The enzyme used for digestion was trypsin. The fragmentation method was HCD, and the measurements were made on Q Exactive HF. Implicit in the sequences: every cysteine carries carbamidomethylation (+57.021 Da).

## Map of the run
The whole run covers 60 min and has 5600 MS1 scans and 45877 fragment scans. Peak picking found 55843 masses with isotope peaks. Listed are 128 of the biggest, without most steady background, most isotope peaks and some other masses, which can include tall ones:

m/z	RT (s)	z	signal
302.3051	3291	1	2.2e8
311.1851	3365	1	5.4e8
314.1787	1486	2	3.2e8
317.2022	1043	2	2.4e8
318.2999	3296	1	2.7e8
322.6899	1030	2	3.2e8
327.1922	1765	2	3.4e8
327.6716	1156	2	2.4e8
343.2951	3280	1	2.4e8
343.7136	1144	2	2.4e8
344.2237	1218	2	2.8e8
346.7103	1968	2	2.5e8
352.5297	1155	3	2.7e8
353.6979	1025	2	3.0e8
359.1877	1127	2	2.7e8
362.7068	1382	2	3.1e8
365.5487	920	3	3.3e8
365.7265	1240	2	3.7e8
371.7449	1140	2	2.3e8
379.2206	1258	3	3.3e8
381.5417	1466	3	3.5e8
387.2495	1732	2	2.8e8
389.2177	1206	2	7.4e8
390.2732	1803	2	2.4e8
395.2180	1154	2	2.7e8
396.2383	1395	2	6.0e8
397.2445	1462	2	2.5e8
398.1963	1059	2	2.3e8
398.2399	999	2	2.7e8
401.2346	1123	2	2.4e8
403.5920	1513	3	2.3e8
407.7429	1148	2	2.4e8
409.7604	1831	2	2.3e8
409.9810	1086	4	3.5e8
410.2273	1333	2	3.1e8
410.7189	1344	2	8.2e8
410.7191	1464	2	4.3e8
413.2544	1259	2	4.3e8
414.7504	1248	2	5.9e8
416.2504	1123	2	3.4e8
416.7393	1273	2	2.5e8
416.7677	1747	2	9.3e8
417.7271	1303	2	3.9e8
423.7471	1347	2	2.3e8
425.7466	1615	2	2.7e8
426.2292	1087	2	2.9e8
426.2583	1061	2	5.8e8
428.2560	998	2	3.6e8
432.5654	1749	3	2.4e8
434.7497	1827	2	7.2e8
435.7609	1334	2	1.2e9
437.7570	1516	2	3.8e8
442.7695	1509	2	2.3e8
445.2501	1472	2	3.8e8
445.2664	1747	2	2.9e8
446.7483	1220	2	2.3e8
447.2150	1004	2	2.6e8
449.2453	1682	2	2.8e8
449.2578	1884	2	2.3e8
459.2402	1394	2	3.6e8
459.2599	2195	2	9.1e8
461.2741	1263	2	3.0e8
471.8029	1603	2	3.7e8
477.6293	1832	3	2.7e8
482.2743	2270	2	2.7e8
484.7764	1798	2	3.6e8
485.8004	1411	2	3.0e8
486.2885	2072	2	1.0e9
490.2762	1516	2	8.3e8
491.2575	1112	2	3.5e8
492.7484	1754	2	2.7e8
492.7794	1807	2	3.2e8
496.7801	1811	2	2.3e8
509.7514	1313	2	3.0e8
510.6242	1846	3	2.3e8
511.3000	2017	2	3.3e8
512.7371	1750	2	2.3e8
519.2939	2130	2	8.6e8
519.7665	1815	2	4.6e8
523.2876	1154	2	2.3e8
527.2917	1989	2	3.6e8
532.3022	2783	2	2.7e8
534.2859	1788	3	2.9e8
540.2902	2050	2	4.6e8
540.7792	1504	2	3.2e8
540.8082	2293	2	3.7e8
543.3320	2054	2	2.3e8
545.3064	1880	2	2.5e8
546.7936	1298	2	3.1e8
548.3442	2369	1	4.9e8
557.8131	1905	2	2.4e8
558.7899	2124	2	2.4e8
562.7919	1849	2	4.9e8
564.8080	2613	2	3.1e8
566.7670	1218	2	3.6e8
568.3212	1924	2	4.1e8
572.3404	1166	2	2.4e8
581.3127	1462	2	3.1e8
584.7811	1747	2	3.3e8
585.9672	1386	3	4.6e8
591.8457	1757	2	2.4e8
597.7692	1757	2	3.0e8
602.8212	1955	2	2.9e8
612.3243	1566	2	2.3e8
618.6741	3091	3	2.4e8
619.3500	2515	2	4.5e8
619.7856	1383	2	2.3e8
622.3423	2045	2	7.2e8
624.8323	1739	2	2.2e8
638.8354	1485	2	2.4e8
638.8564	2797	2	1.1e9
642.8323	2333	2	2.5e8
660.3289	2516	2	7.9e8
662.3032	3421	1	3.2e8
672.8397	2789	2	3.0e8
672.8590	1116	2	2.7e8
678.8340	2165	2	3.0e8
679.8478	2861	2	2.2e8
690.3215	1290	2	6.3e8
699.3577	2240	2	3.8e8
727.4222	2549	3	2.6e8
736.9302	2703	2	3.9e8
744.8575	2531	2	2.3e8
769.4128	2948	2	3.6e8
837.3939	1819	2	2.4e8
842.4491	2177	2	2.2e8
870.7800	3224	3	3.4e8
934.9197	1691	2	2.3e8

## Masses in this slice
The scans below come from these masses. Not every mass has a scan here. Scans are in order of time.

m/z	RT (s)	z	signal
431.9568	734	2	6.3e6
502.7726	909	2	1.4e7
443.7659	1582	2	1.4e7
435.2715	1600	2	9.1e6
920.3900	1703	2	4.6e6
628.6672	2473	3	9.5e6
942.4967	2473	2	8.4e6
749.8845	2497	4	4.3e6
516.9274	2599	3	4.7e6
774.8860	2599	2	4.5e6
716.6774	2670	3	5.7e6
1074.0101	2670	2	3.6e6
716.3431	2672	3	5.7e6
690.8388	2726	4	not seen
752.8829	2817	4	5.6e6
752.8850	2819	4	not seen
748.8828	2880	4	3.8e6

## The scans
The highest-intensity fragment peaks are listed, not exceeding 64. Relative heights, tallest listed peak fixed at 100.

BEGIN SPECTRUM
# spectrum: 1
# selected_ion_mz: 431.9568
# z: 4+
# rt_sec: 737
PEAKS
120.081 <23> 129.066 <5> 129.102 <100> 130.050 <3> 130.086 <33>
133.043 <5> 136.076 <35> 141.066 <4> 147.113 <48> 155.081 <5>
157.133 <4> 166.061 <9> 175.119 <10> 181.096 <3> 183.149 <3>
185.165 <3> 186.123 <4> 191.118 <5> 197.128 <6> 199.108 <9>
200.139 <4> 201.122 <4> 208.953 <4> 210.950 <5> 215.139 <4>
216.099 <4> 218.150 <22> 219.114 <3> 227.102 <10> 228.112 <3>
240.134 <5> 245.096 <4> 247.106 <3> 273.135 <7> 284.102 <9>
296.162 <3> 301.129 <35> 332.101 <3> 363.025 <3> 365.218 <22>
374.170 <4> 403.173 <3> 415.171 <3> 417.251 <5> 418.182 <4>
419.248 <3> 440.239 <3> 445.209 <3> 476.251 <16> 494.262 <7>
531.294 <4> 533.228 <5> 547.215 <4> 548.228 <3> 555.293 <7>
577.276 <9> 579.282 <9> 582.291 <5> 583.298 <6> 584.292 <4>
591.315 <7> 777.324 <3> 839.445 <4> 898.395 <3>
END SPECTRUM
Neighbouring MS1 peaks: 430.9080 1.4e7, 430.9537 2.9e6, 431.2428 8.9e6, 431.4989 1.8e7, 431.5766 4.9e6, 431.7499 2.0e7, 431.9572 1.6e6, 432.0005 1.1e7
Explained peaks: {"immonium F": 120.081, "y1-H2O+": 129.102, "y1-NH3+": 130.086, "immonium Y": 136.076, "y1+": 147.113, "internal FA-CO": 191.118, "internal PE-CO": 199.108, "y2-H2O+": 200.139, "y2-NH3+": 201.122, "y2+": 218.150, "internal FA": 219.114, "internal PE": 227.102, "a2+": 273.135, "y5++": 296.162, "b2+": 301.129, "y3+": 365.218, "internal PEF": 374.170, "b3+": 415.171, "internal PEFA": 445.209, "y4-H2O+": 476.251, "y4+": 494.262, "y5+": 591.315}
Call: YHNEETKNDPEFAK as its M+3 isotope
Chance of being right: 0.85
Lower-ranked matches: another sequence or form (confidence 0.15)

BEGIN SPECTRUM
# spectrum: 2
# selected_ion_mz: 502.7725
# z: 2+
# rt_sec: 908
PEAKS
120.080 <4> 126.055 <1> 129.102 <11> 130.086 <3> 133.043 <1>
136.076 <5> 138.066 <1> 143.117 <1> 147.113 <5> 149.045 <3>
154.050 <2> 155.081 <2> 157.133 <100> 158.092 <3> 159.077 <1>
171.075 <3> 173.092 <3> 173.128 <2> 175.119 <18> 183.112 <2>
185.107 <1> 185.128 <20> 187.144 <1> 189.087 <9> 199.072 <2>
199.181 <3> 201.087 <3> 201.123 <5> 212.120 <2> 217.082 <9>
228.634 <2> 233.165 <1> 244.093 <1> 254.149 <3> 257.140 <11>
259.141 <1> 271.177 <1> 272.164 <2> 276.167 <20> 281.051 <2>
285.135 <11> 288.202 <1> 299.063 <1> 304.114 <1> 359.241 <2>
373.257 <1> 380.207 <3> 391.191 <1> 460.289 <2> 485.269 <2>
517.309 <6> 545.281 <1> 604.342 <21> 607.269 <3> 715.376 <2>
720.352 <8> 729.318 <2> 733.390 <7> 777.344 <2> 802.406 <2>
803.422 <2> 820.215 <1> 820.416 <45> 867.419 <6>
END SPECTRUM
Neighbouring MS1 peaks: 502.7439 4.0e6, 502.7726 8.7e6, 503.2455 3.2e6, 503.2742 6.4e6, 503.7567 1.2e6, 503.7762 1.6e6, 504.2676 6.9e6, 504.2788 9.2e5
Explained peaks: {"internal TA-H2O": 155.081, "a2+": 157.133, "y1-NH3+": 158.092, "internal GT": 159.077, "internal TA": 173.092, "internal IS-CO": 173.128, "y1+": 175.119, "internal IS-H2O": 183.112, "b2+": 185.128, "internal SE-CO": 189.087, "internal SE-H2O": 199.072, "internal IS": 201.123, "internal SE": 217.082, "b3-H2O+": 254.149, "y2-NH3+": 271.177, "b3+": 272.164, "y2+": 288.202, "internal SES": 304.114, "y3+": 359.241, "y4+": 460.289, "y5+": 517.309, "y6+": 604.342, "y7-H2O+": 715.376, "y7+": 733.390, "y8-H2O+": 802.406, "y8+": 820.416}
Call: AISESGTAIR
Chance of being right: 0.99
Lower-ranked matches: -
Another precursor seems to contribute: HFLSEDTR (2+, m/z 502.74): y2+ 276.167, b2+ 285.135, y3+ 391.191, y5+ 607.269, y6+ 720.352, b6+ 729.318, y7+ 867.419

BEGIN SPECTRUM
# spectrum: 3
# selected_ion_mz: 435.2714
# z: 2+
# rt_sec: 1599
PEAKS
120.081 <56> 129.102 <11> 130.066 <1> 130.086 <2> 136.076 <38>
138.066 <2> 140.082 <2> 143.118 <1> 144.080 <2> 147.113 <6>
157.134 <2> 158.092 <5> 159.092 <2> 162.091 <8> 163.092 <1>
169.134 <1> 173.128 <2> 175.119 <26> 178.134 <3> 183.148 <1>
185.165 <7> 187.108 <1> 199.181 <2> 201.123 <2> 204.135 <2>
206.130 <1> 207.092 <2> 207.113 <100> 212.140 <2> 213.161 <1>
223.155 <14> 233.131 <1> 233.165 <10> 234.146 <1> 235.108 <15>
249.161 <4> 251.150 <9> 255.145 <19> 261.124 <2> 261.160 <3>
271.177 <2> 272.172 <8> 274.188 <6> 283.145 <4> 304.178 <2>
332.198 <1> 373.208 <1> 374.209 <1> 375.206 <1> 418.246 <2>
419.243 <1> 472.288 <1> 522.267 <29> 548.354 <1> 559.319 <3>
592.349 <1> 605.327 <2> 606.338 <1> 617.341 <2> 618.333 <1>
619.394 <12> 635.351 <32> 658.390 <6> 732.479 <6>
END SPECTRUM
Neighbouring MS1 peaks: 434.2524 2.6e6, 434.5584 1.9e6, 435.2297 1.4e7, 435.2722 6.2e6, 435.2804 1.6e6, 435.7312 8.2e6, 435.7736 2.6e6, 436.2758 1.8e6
Explained peaks: {"immonium F": 120.081, "y1-NH3+": 158.092, "y1+": 175.119, "a2+": 223.155, "b2+": 251.150, "y2-NH3+": 271.177, "b3-H2O+": 304.178, "internal AIF": 332.198, "y3-NH3+": 418.246, "y4+": 548.354, "y5+": 619.394, "y6+": 732.479}
Call: HLAIFIR
Chance of being right: 0.95
Lower-ranked matches: -

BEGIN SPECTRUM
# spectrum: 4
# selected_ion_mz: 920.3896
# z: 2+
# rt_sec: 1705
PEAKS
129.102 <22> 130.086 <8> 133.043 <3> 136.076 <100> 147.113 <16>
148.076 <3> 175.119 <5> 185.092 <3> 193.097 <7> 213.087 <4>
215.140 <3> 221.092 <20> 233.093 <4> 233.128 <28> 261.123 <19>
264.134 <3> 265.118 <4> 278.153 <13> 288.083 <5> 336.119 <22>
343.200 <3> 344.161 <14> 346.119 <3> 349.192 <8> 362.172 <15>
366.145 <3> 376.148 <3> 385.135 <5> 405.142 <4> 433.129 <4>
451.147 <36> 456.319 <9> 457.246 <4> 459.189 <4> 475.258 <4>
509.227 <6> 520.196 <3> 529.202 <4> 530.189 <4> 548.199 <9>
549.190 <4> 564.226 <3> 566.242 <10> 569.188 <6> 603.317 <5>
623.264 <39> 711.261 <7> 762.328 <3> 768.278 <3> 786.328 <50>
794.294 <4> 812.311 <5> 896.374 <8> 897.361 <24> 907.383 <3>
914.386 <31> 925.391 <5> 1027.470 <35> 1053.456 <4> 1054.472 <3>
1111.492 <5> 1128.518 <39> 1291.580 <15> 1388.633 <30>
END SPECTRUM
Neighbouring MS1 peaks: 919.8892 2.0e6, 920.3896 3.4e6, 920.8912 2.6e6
Explained peaks: {"y1-H2O+": 129.102, "y1-NH3+": 130.086, "immonium C(cam)": 133.043, "immonium Y": 136.076, "y1+": 147.113, "internal DP-CO": 185.092, "a2+": 193.097, "internal DP": 213.087, "internal TL": 215.140, "b2+": 221.092, "y2-NH3+": 261.123, "internal YT": 265.118, "y2+": 278.153, "internal GDD": 288.083, "b3+": 336.119, "internal TLQ": 343.200, "internal PYT-H2O": 344.161, "internal GGCA": 346.119, "y3+": 349.192, "internal PYT": 362.172, "internal DPY": 376.148, "internal GDDP": 385.135, "b4+": 451.147, "internal PYTL": 475.258, "b5-H2O+": 530.189, "b5+": 548.199, "y5+": 566.242, "internal PYTLQ": 603.317, "y6+": 623.264, "b6+": 711.261, "y7+": 786.328, "b7-H2O+": 794.294, "b7+": 812.311, "y8-NH3+": 897.361, "b8-H2O+": 907.383, "y8+": 914.386, "b8+": 925.391, "y9+": 1027.470, "b9+": 1053.456, "y10-NH3+": 1111.492, "y10+": 1128.518, "y11+": 1291.580, "y12+": 1388.633}
Call: YGDDPYTLQYGGCAMK as its M+1 isotope
Chance of being right: 0.99
Lower-ranked matches: -

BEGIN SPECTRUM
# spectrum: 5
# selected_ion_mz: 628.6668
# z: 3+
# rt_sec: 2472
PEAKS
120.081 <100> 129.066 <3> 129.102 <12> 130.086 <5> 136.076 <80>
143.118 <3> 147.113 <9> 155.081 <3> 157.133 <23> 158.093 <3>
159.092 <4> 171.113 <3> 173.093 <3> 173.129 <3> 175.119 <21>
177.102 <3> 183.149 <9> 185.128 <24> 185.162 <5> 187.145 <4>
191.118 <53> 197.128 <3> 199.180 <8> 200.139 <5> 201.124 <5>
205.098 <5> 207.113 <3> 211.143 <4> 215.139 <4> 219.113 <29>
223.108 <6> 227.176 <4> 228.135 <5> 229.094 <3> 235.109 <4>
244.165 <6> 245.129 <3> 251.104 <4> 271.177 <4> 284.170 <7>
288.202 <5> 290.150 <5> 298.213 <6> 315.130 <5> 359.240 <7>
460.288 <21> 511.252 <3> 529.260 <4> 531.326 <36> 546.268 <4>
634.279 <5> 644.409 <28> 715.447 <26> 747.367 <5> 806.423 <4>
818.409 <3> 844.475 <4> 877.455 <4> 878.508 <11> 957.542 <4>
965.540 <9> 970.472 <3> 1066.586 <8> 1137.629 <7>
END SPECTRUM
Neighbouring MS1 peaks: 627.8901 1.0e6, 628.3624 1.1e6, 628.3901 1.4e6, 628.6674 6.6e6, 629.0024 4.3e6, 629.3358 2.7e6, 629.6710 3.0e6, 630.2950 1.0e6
Explained peaks: {"immonium F": 120.081, "internal AG": 129.066, "immonium Y": 136.076, "internal AT-H2O": 155.081, "internal LA-CO": 157.133, "y1-NH3+": 158.093, "internal AT": 173.093, "y1+": 175.119, "internal LA": 185.128, "internal TL-CO": 187.145, "a2+": 191.118, "internal TL-H2O": 197.128, "internal YA-CO": 207.113, "internal TL": 215.139, "b2+": 219.113, "internal SY-CO": 223.108, "internal YA": 235.109, "internal SY": 251.104, "y2-NH3+": 271.177, "y2+": 288.202, "b3+": 290.150, "internal AGAD": 315.130, "y3+": 359.240, "y4+": 460.288, "y5+": 531.326, "b7+": 634.279, "y6+": 644.409, "y7+": 715.447, "b8+": 747.367, "b9+": 818.409, "y8+": 878.508, "y9+": 965.540, "y10+": 1066.586, "y11+": 1137.629}
Call: AFAGADTLATSYAIATAIR
Chance of being right: 0.50
Lower-ranked matches: AFAGADTLATSYALATAIR (confidence 0.50)

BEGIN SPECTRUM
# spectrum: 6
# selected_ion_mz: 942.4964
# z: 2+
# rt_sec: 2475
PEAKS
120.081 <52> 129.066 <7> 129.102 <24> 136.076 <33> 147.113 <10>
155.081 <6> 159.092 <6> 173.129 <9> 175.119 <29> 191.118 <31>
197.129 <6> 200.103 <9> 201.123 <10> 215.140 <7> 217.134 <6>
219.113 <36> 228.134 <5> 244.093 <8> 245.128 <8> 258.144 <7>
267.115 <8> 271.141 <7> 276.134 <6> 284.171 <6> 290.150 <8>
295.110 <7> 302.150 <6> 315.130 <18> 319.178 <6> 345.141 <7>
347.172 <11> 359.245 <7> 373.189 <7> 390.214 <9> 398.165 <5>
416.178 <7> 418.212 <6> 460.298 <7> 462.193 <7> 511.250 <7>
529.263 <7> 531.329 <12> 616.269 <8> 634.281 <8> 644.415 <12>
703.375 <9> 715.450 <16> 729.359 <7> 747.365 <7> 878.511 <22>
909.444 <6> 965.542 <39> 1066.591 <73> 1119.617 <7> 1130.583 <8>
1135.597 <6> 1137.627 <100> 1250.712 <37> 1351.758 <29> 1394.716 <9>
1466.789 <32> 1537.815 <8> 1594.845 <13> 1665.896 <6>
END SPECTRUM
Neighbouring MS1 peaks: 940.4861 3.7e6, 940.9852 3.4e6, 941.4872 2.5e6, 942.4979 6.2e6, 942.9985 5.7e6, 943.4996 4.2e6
Explained peaks: {"immonium F": 120.081, "internal AG": 129.066, "immonium Y": 136.076, "y1+": 175.119, "a2+": 191.118, "internal TL-H2O": 197.129, "internal AGA": 200.103, "internal TL": 215.140, "b2+": 219.113, "internal GAD": 244.093, "internal FAG": 276.134, "b3+": 290.150, "internal AGAD": 315.130, "a4+": 319.178, "internal GADT": 345.141, "b4+": 347.172, "y3+": 359.245, "a5+": 390.214, "b5+": 418.212, "y5+": 531.329, "b7-H2O+": 616.269, "b7+": 634.281, "y6+": 644.415, "y7+": 715.450, "b8-H2O+": 729.359, "b8+": 747.365, "y8+": 878.511, "y9+": 965.542, "y10+": 1066.591, "y11-H2O+": 1119.617, "y11+": 1137.627, "y12+": 1250.712, "y13+": 1351.758, "y14+": 1466.789, "y15+": 1537.815, "y16+": 1594.845, "y17+": 1665.896}
Call: AFAGADTLATSYAIATAIR
Chance of being right: 0.50
Lower-ranked matches: AFAGADTLATSYALATAIR (confidence 0.50)

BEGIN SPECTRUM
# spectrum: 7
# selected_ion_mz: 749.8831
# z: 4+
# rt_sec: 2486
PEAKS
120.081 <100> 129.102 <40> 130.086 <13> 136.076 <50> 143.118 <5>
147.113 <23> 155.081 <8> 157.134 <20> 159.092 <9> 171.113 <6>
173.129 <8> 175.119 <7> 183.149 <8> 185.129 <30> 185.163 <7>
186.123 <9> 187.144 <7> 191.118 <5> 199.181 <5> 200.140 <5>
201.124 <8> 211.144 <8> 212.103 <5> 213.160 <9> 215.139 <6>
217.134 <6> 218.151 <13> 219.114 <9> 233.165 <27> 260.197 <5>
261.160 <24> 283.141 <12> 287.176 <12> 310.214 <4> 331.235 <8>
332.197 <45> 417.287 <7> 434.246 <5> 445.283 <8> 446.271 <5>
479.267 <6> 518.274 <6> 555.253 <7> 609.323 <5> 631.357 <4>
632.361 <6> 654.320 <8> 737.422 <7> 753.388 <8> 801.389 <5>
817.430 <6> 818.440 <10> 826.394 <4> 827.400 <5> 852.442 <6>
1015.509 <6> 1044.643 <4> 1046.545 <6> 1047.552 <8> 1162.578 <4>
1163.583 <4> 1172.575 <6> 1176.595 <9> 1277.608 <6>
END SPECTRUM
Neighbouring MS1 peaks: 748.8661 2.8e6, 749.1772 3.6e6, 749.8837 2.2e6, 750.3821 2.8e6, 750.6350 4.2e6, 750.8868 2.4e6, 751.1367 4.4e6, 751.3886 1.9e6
Explained peaks: {"immonium F": 120.081, "y1-H2O+": 129.102, "y1-NH3+": 130.086, "immonium Y": 136.076, "y1+": 147.113, "internal PG": 155.081, "a2+": 157.134, "b2+": 185.129, "internal GK": 186.123, "internal AF-CO": 191.118, "y2-H2O+": 200.140, "y2-NH3+": 201.124, "y2+": 218.151, "internal AF": 219.114, "internal FL-CO": 233.165, "internal FL": 261.160, "internal PGQ": 283.141, "y3+": 331.235, "b3+": 332.197, "a4+": 417.287, "b4+": 445.283, "internal AFLF": 479.267, "internal PGQGSQ": 555.253, "y5+": 609.323, "y6+": 737.422, "y7+": 852.442, "y8+": 1015.509, "y9+": 1162.578, "y9+ iso1": 1163.583, "y10+": 1277.608}
Call: LAFLFPGQGSQVVGMGKDFYDKYDIAK as its M+2 isotope
Chance of being right: 0.90
Lower-ranked matches: -

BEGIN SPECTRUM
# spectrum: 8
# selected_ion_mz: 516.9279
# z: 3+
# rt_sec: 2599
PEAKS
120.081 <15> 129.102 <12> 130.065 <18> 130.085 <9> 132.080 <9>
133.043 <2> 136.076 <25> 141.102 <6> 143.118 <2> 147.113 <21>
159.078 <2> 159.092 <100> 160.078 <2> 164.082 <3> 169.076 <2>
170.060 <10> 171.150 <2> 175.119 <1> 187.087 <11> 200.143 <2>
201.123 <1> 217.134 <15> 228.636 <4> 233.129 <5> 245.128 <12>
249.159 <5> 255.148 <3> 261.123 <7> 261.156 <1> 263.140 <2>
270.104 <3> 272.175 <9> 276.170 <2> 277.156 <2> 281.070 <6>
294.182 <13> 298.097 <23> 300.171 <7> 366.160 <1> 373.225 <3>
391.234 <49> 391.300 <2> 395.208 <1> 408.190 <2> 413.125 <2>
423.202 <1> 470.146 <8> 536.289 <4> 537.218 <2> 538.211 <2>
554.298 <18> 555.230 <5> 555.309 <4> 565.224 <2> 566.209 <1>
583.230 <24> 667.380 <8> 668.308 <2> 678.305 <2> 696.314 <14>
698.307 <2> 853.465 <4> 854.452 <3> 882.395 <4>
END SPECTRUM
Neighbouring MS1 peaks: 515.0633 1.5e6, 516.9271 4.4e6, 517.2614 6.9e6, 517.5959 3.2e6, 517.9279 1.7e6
Explained peaks: {"immonium F": 120.081, "y1-H2O+": 129.102, "y1-NH3+": 130.085, "a1+": 133.043, "immonium Y": 136.076, "y1+": 147.113, "immonium W": 159.092, "internal PF-CO": 217.134, "internal YP-CO": 233.129, "internal PF": 245.128, "internal YP": 261.123, "a2+": 270.104, "internal LW-CO": 272.175, "y2-H2O+": 276.170, "y2-NH3+": 277.156, "y2+": 294.182, "b2+": 298.097, "internal LW": 300.171, "y3-H2O+": 373.225, "y3+": 391.234, "internal YPF": 408.190, "b3+": 413.125, "internal HN(+0.98)GI": 423.202, "b4+": 470.146, "y4-H2O+": 536.289, "y4+": 554.298, "b5-H2O+": 565.224, "b5-NH3+": 566.209, "b5+": 583.230, "y5+": 667.380, "b6-H2O+": 678.305, "b6+": 696.314, "y6+": 853.465, "b7+": 882.395}
Call: CHN(+0.98)GILWLYPFK
Chance of being right: 0.99
Lower-ranked matches: -

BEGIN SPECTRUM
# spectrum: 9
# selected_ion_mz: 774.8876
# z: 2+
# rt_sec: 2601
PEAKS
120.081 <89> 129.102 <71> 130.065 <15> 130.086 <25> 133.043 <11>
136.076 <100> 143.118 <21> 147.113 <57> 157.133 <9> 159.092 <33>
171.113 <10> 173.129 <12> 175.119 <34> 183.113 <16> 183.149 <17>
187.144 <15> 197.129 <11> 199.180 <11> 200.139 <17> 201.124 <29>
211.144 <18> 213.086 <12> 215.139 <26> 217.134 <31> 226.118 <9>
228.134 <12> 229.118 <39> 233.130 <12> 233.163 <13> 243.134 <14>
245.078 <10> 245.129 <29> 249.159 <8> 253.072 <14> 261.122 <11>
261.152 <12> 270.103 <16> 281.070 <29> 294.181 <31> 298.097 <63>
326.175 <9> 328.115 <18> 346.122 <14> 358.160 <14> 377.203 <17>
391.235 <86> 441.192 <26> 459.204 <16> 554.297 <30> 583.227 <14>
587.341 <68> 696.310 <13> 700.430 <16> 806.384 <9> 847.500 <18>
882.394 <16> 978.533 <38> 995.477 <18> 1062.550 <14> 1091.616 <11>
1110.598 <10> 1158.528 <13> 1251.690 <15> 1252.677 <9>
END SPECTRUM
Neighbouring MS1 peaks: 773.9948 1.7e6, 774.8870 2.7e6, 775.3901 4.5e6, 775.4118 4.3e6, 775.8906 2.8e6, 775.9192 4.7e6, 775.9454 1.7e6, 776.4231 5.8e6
The same neutral mass as scan 8, in a different charge state and at about the same time. Recurring here: that scan's b2+, b5+, b6+, b7+, y1+, y2+, y3+ and y4+.
Explained peaks: {"immonium F": 120.081, "y1-H2O+": 129.102, "y1-NH3+": 130.086, "a1+": 133.043, "immonium Y": 136.076, "internal GI-CO": 143.118, "y1+": 147.113, "immonium W": 159.092, "internal GI": 171.113, "internal PF-CO": 217.134, "internal YP-CO": 233.130, "internal PF": 245.129, "internal YP": 261.122, "a2+": 270.103, "y2+": 294.181, "b2+": 298.097, "y3+": 391.235, "y4+": 554.297, "b5+": 583.227, "b6+": 696.310, "b7+": 882.394, "b8+": 995.477}
Call: CHN(+0.98)GILWLYPFK
Chance of being right: 0.95
Lower-ranked matches: -

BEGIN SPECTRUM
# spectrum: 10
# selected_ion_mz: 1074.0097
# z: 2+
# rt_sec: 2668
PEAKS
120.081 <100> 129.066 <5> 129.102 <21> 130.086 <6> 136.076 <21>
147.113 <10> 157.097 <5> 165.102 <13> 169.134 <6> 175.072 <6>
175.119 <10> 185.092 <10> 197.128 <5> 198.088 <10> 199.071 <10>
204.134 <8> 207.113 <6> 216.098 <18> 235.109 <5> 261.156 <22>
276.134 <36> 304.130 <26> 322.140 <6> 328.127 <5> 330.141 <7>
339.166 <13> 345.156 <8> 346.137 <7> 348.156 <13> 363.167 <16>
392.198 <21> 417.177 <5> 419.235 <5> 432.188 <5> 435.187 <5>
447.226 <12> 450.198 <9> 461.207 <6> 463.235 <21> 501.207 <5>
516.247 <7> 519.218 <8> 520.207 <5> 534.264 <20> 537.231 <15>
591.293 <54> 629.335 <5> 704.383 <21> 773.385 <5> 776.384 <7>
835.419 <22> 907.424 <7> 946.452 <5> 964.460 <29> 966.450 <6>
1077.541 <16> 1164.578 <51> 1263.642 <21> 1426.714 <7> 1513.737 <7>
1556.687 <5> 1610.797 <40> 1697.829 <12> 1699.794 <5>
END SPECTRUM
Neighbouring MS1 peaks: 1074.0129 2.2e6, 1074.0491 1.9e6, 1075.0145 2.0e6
Explained peaks: {"immonium F": 120.081, "internal GA": 129.066, "y1-H2O+": 129.102, "y1-NH3+": 130.086, "immonium Y": 136.076, "y1+": 147.113, "internal SP-CO": 157.097, "b2+": 175.072, "internal SP": 185.092, "internal QS-H2O": 198.088, "y2+": 204.134, "internal SF-CO": 207.113, "internal QS": 216.098, "internal SF": 235.109, "y3+": 261.156, "internal FQ": 276.134, "b3-H2O+": 304.130, "b3+": 322.140, "internal SFQ-H2O": 345.156, "internal PSY": 348.156, "internal SFQ": 363.167, "y4+": 392.198, "b4-H2O+": 432.188, "internal SPSY": 435.187, "internal PSYV": 447.226, "b4+": 450.198, "internal SIEM": 461.207, "y5+": 463.235, "b5-H2O+": 519.218, "b5-NH3+": 520.207, "b5+": 537.231, "y7+": 591.293, "y8+": 704.383, "y9+": 835.419, "y10-H2O+": 946.452, "y10+": 964.460, "y11+": 1077.541, "y12+": 1164.578, "y13+": 1263.642, "y14+": 1426.714, "y15+": 1513.737, "y16+": 1610.797, "y17+": 1697.829}
Call: SSFQSPSYVSIEMIGAAMGGK
Chance of being right: 0.99
Lower-ranked matches: -

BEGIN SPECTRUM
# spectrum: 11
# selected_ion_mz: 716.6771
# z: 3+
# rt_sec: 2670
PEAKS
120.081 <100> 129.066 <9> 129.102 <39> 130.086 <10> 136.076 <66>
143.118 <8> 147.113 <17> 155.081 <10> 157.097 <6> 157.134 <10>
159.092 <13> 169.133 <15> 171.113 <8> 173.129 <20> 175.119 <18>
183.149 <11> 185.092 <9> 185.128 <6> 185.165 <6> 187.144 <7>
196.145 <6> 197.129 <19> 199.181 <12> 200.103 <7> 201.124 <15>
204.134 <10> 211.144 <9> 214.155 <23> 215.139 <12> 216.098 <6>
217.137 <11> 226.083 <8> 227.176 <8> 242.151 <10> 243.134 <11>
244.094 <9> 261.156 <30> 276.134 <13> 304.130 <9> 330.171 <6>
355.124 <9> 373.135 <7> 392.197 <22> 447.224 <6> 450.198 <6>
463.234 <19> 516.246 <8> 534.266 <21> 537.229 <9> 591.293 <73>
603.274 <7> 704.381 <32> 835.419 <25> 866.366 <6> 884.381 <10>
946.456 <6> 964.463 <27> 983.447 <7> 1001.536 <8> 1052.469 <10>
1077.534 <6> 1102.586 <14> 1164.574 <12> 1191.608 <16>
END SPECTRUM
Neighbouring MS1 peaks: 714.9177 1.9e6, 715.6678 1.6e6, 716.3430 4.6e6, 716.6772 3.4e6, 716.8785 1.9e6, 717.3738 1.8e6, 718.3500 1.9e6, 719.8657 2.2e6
Explained peaks: {"immonium F": 120.081, "internal GA": 129.066, "y1-H2O+": 129.102, "y1-NH3+": 130.086, "immonium Y": 136.076, "internal IG-CO": 143.118, "y1+": 147.113, "internal SP-CO": 157.097, "internal IG": 171.113, "internal SI-CO": 173.129, "internal SP": 185.092, "internal GAA": 200.103, "internal SI": 201.124, "y2+": 204.134, "internal IE-CO": 215.139, "internal QS": 216.098, "internal IGA": 242.151, "internal IE": 243.134, "y3+": 261.156, "internal FQ": 276.134, "b3-H2O+": 304.130, "y4+": 392.197, "internal PSYV": 447.224, "b4+": 450.198, "y5+": 463.234, "y6+": 534.266, "b5+": 537.229, "y7+": 591.293, "y8+": 704.381, "y9+": 835.419, "b8-H2O+": 866.366, "b8+": 884.381, "y10-H2O+": 946.456, "y10+": 964.463, "b9+": 983.447, "b10-H2O+": 1052.469, "y11+": 1077.534, "y12+": 1164.574}
Call: SSFQSPSYVSIEMIGAAMGGK as its M+1 isotope
Chance of being right: 0.99
Lower-ranked matches: -

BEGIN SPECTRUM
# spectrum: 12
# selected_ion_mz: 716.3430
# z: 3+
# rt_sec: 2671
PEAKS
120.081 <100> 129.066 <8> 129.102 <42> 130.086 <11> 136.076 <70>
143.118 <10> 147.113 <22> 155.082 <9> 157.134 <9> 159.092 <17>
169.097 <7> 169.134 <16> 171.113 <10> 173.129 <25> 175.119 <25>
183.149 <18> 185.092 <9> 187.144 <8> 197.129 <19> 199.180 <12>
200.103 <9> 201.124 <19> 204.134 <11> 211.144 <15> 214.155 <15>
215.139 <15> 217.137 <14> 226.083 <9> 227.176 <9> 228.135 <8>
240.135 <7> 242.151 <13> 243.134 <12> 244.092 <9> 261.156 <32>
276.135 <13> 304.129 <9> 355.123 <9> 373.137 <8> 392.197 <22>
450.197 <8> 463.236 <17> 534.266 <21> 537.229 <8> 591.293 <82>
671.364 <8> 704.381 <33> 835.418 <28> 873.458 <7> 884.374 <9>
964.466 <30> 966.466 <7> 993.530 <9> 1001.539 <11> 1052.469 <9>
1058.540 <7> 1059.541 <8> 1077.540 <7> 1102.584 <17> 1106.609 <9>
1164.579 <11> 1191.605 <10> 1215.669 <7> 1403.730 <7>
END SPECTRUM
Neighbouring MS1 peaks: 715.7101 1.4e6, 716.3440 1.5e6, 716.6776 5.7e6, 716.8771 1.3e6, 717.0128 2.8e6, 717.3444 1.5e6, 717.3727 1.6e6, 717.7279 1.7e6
The same neutral mass as scan 10, at another charge and at about the same time. Shared peaks include scan 10's y4+, y5+, y7+, y8+, y9+, y10+, y11+ and y12+.
Explained peaks: {"immonium F": 120.081, "internal GA": 129.066, "y1-H2O+": 129.102, "y1-NH3+": 130.086, "immonium Y": 136.076, "internal IG-CO": 143.118, "y1+": 147.113, "internal IG": 171.113, "internal SI-CO": 173.129, "internal SP": 185.092, "internal GAA": 200.103, "internal SI": 201.124, "y2+": 204.134, "internal IE-CO": 215.139, "internal IGA": 242.151, "internal IE": 243.134, "y3+": 261.156, "internal FQ": 276.135, "b3-H2O+": 304.129, "y4+": 392.197, "b4+": 450.197, "y5+": 463.236, "y6+": 534.266, "b5+": 537.229, "y7+": 591.293, "y8+": 704.381, "y9+": 835.418, "b8+": 884.374, "y10+": 964.466, "b10-H2O+": 1052.469, "y11-H2O+": 1059.541, "y11+": 1077.540, "y12+": 1164.579}
Call: SSFQSPSYVSIEMIGAAMGGK
Chance of being right: 0.99
Lower-ranked matches: -

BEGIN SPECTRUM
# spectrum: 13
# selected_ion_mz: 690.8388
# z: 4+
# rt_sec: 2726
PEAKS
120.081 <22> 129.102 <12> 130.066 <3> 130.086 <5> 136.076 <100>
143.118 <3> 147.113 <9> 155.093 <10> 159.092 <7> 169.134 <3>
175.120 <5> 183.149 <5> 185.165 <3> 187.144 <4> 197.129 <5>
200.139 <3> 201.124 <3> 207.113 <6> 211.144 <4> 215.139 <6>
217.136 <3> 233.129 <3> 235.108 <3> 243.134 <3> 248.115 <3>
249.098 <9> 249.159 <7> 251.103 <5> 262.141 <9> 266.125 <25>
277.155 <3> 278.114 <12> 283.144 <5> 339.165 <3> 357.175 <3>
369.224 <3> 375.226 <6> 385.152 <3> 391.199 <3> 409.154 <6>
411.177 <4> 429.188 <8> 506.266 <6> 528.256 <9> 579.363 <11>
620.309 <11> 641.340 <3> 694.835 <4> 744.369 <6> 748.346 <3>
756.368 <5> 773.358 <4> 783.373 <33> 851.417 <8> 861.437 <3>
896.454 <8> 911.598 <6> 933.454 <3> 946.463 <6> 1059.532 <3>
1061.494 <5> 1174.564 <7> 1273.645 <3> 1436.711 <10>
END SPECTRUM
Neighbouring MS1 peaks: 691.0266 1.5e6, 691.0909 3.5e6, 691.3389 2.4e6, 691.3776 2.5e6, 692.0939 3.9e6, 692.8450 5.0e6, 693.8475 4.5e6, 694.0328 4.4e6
Explained peaks: {"y1-H2O+": 129.102, "y1-NH3+": 130.086, "immonium Y": 136.076, "y1+": 147.113, "b2-H2O+": 248.115, "b2-NH3+": 249.098, "internal YI-CO": 249.159, "internal YS": 251.103, "y2+": 262.141, "b2+": 266.125, "internal YI": 277.155, "internal YN": 278.114, "y3+": 375.226, "internal QYV": 391.199, "internal YNM": 409.154, "b3-H2O+": 411.177, "b3+": 429.188, "y4+": 506.266, "b4+": 528.256, "y5+": 620.309, "b5+": 641.340, "b11++": 694.835, "b12++": 744.369, "b6+": 756.368, "y6+": 783.373, "b14++": 851.417, "y7+": 896.454, "y8+": 1059.532, "y9+": 1174.564}
Call: HQYVLDYSRPEVVDYIYNMLDK
Chance of being right: 0.99
Lower-ranked matches: -

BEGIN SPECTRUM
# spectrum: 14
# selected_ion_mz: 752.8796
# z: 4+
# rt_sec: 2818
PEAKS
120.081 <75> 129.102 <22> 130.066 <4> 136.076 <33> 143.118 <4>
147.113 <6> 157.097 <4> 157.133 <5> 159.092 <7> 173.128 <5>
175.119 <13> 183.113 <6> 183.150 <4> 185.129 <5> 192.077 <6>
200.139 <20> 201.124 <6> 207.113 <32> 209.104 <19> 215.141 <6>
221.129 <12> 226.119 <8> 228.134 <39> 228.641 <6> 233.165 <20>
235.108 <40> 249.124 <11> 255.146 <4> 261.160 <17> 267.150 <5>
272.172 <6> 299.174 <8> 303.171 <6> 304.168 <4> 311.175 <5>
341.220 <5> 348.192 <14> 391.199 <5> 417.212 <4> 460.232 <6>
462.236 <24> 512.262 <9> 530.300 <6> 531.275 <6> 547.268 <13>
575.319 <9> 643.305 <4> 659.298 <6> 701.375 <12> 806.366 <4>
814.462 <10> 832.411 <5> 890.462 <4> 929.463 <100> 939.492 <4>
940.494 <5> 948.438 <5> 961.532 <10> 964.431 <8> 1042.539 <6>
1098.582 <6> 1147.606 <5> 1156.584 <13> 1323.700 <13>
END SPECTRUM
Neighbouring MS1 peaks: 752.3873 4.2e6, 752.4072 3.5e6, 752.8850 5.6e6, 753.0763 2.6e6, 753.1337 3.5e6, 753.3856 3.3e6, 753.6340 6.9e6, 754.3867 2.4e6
Explained peaks: {"immonium F": 120.081, "y1+": 175.119, "b2+": 209.104, "y2-NH3+": 255.146, "y2+": 272.172, "internal GLAG": 299.174, "internal FGV": 304.168, "y4+": 460.232, "b5+": 512.262, "y5+": 531.275, "b6+": 659.298, "y7+": 701.375, "b7+": 806.366, "y8+": 814.462, "y9+": 961.532, "b9+": 964.431, "y10+": 1098.582, "y12+": 1323.700}
Call: AHFGVM(+15.99)FTGVNLTFFPQHFLGLAGMPR
Chance of being right: 0.99
Lower-ranked matches: -

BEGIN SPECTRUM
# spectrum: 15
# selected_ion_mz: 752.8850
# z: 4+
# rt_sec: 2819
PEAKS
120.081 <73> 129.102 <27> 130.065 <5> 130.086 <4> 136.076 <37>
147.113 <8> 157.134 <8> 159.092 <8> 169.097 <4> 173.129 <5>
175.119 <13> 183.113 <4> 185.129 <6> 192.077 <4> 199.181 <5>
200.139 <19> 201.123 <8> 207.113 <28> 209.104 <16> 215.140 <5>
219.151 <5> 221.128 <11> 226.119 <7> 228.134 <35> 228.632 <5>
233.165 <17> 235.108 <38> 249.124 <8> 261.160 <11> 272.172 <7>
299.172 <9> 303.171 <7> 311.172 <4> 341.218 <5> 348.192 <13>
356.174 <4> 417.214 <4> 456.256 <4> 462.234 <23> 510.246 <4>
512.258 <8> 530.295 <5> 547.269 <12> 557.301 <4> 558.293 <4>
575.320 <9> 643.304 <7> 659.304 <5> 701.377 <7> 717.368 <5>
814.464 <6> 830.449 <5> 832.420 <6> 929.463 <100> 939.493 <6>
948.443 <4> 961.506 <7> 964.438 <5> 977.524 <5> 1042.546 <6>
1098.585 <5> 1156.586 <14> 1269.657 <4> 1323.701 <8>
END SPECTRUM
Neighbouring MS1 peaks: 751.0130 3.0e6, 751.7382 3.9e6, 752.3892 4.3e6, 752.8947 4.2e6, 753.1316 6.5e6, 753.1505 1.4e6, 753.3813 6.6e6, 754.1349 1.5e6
The same precursor as scan 14 and at about the same time. A modification may sit on another residue here, which would move the fragments between the two sites. Recurring here: scan 14's b2+, b5+, y1+ and y2+.
Explained peaks: {"immonium F": 120.081, "y1+": 175.119, "b2+": 209.104, "y2+": 272.172, "internal GLAG": 299.172, "b3+": 356.174, "internal FPQH": 510.246, "b5+": 512.258, "y5+": 547.269, "b6+": 643.304, "y7+": 717.368, "y8+": 830.449, "b9+": 948.443, "y9+": 977.524}
Call: AHFGVMFTGVNLTFFPQHFLGLAGM(+15.99)PR
Chance of being right: 0.55
Lower-ranked matches: AHFGVM(+15.99)FTGVNLTFFPQHFLGLAGMPR (confidence 0.35)

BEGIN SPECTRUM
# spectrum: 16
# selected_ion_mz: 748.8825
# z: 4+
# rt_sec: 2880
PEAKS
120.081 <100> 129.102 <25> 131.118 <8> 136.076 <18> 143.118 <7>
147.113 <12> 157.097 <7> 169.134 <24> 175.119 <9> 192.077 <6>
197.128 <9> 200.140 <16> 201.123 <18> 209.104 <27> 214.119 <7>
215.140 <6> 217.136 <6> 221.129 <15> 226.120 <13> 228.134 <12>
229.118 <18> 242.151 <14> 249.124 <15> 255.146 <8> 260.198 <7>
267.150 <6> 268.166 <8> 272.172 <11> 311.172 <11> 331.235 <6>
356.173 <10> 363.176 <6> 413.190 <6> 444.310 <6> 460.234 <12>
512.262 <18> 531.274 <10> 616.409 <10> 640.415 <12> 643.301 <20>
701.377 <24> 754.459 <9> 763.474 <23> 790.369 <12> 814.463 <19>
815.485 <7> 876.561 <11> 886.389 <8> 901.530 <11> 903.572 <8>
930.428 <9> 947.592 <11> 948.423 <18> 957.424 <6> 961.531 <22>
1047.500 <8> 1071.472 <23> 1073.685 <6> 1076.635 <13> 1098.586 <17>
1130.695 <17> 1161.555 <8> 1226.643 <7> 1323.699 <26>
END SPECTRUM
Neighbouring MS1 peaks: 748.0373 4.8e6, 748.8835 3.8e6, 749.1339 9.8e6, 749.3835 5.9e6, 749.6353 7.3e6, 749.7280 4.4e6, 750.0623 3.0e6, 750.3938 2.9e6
Against scan 14, this peptide measures about 15.99 Da lighter. The peaks in common include that scan's y2+, y4+, y5+, y7+, y8+, y9+, y10+ and y12+. Moved by the same mass: that scan's b6+ to 643.301, b7+ to 790.369.
Explained peaks: {"immonium F": 120.081, "internal GV-CO": 129.102, "internal GV": 157.097, "y1+": 175.119, "internal LT-H2O": 197.128, "internal NL-CO": 200.140, "b2+": 209.104, "internal VN": 214.119, "internal LT": 215.140, "internal FT-CO": 221.129, "internal PQ": 226.120, "internal NL": 228.134, "internal GLA": 242.151, "internal FT": 249.124, "y2-NH3+": 255.146, "y2+": 272.172, "b3+": 356.173, "internal PQH": 363.176, "b4+": 413.190, "y4+": 460.234, "b5+": 512.262, "y5+": 531.274, "b6+": 643.301, "y7+": 701.377, "b7+": 790.369, "y8+": 814.463, "b9-H2O+": 930.428, "y9+": 961.531, "b10+": 1047.500, "y10+": 1098.586, "b11+": 1161.555, "y11+": 1226.643, "y12+": 1323.699}
Call: AHFGVMFTGVNLTFFPQHFLGLAGMPR
Chance of being right: 0.99
Lower-ranked matches: -

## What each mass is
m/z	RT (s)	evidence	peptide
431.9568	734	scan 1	YHNEETKNDPEFAK as its M+3 isotope
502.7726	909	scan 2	AISESGTAIR
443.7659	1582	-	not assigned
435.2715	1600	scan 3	HLAIFIR
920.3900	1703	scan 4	YGDDPYTLQYGGCAMK as its M+1 isotope
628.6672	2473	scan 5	AFAGADTLATSYAIATAIR (I or L uncertain)
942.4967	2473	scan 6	AFAGADTLATSYAIATAIR (I or L uncertain)
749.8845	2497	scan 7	LAFLFPGQGSQVVGMGKDFYDKYDIAK as its M+2 isotope
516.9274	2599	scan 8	CHN(+0.98)GILWLYPFK
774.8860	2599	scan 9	CHN(+0.98)GILWLYPFK
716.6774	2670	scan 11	SSFQSPSYVSIEMIGAAMGGK as its M+1 isotope
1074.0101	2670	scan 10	SSFQSPSYVSIEMIGAAMGGK
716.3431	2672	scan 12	SSFQSPSYVSIEMIGAAMGGK
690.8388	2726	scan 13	HQYVLDYSRPEVVDYIYNMLDK
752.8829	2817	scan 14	AHFGVM(+15.99)FTGVNLTFFPQHFLGLAGMPR
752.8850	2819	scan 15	AHFGVMFTGVNLTFFPQHFLGLAGM(+15.99)PR (site uncertain)
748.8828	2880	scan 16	AHFGVMFTGVNLTFFPQHFLGLAGMPR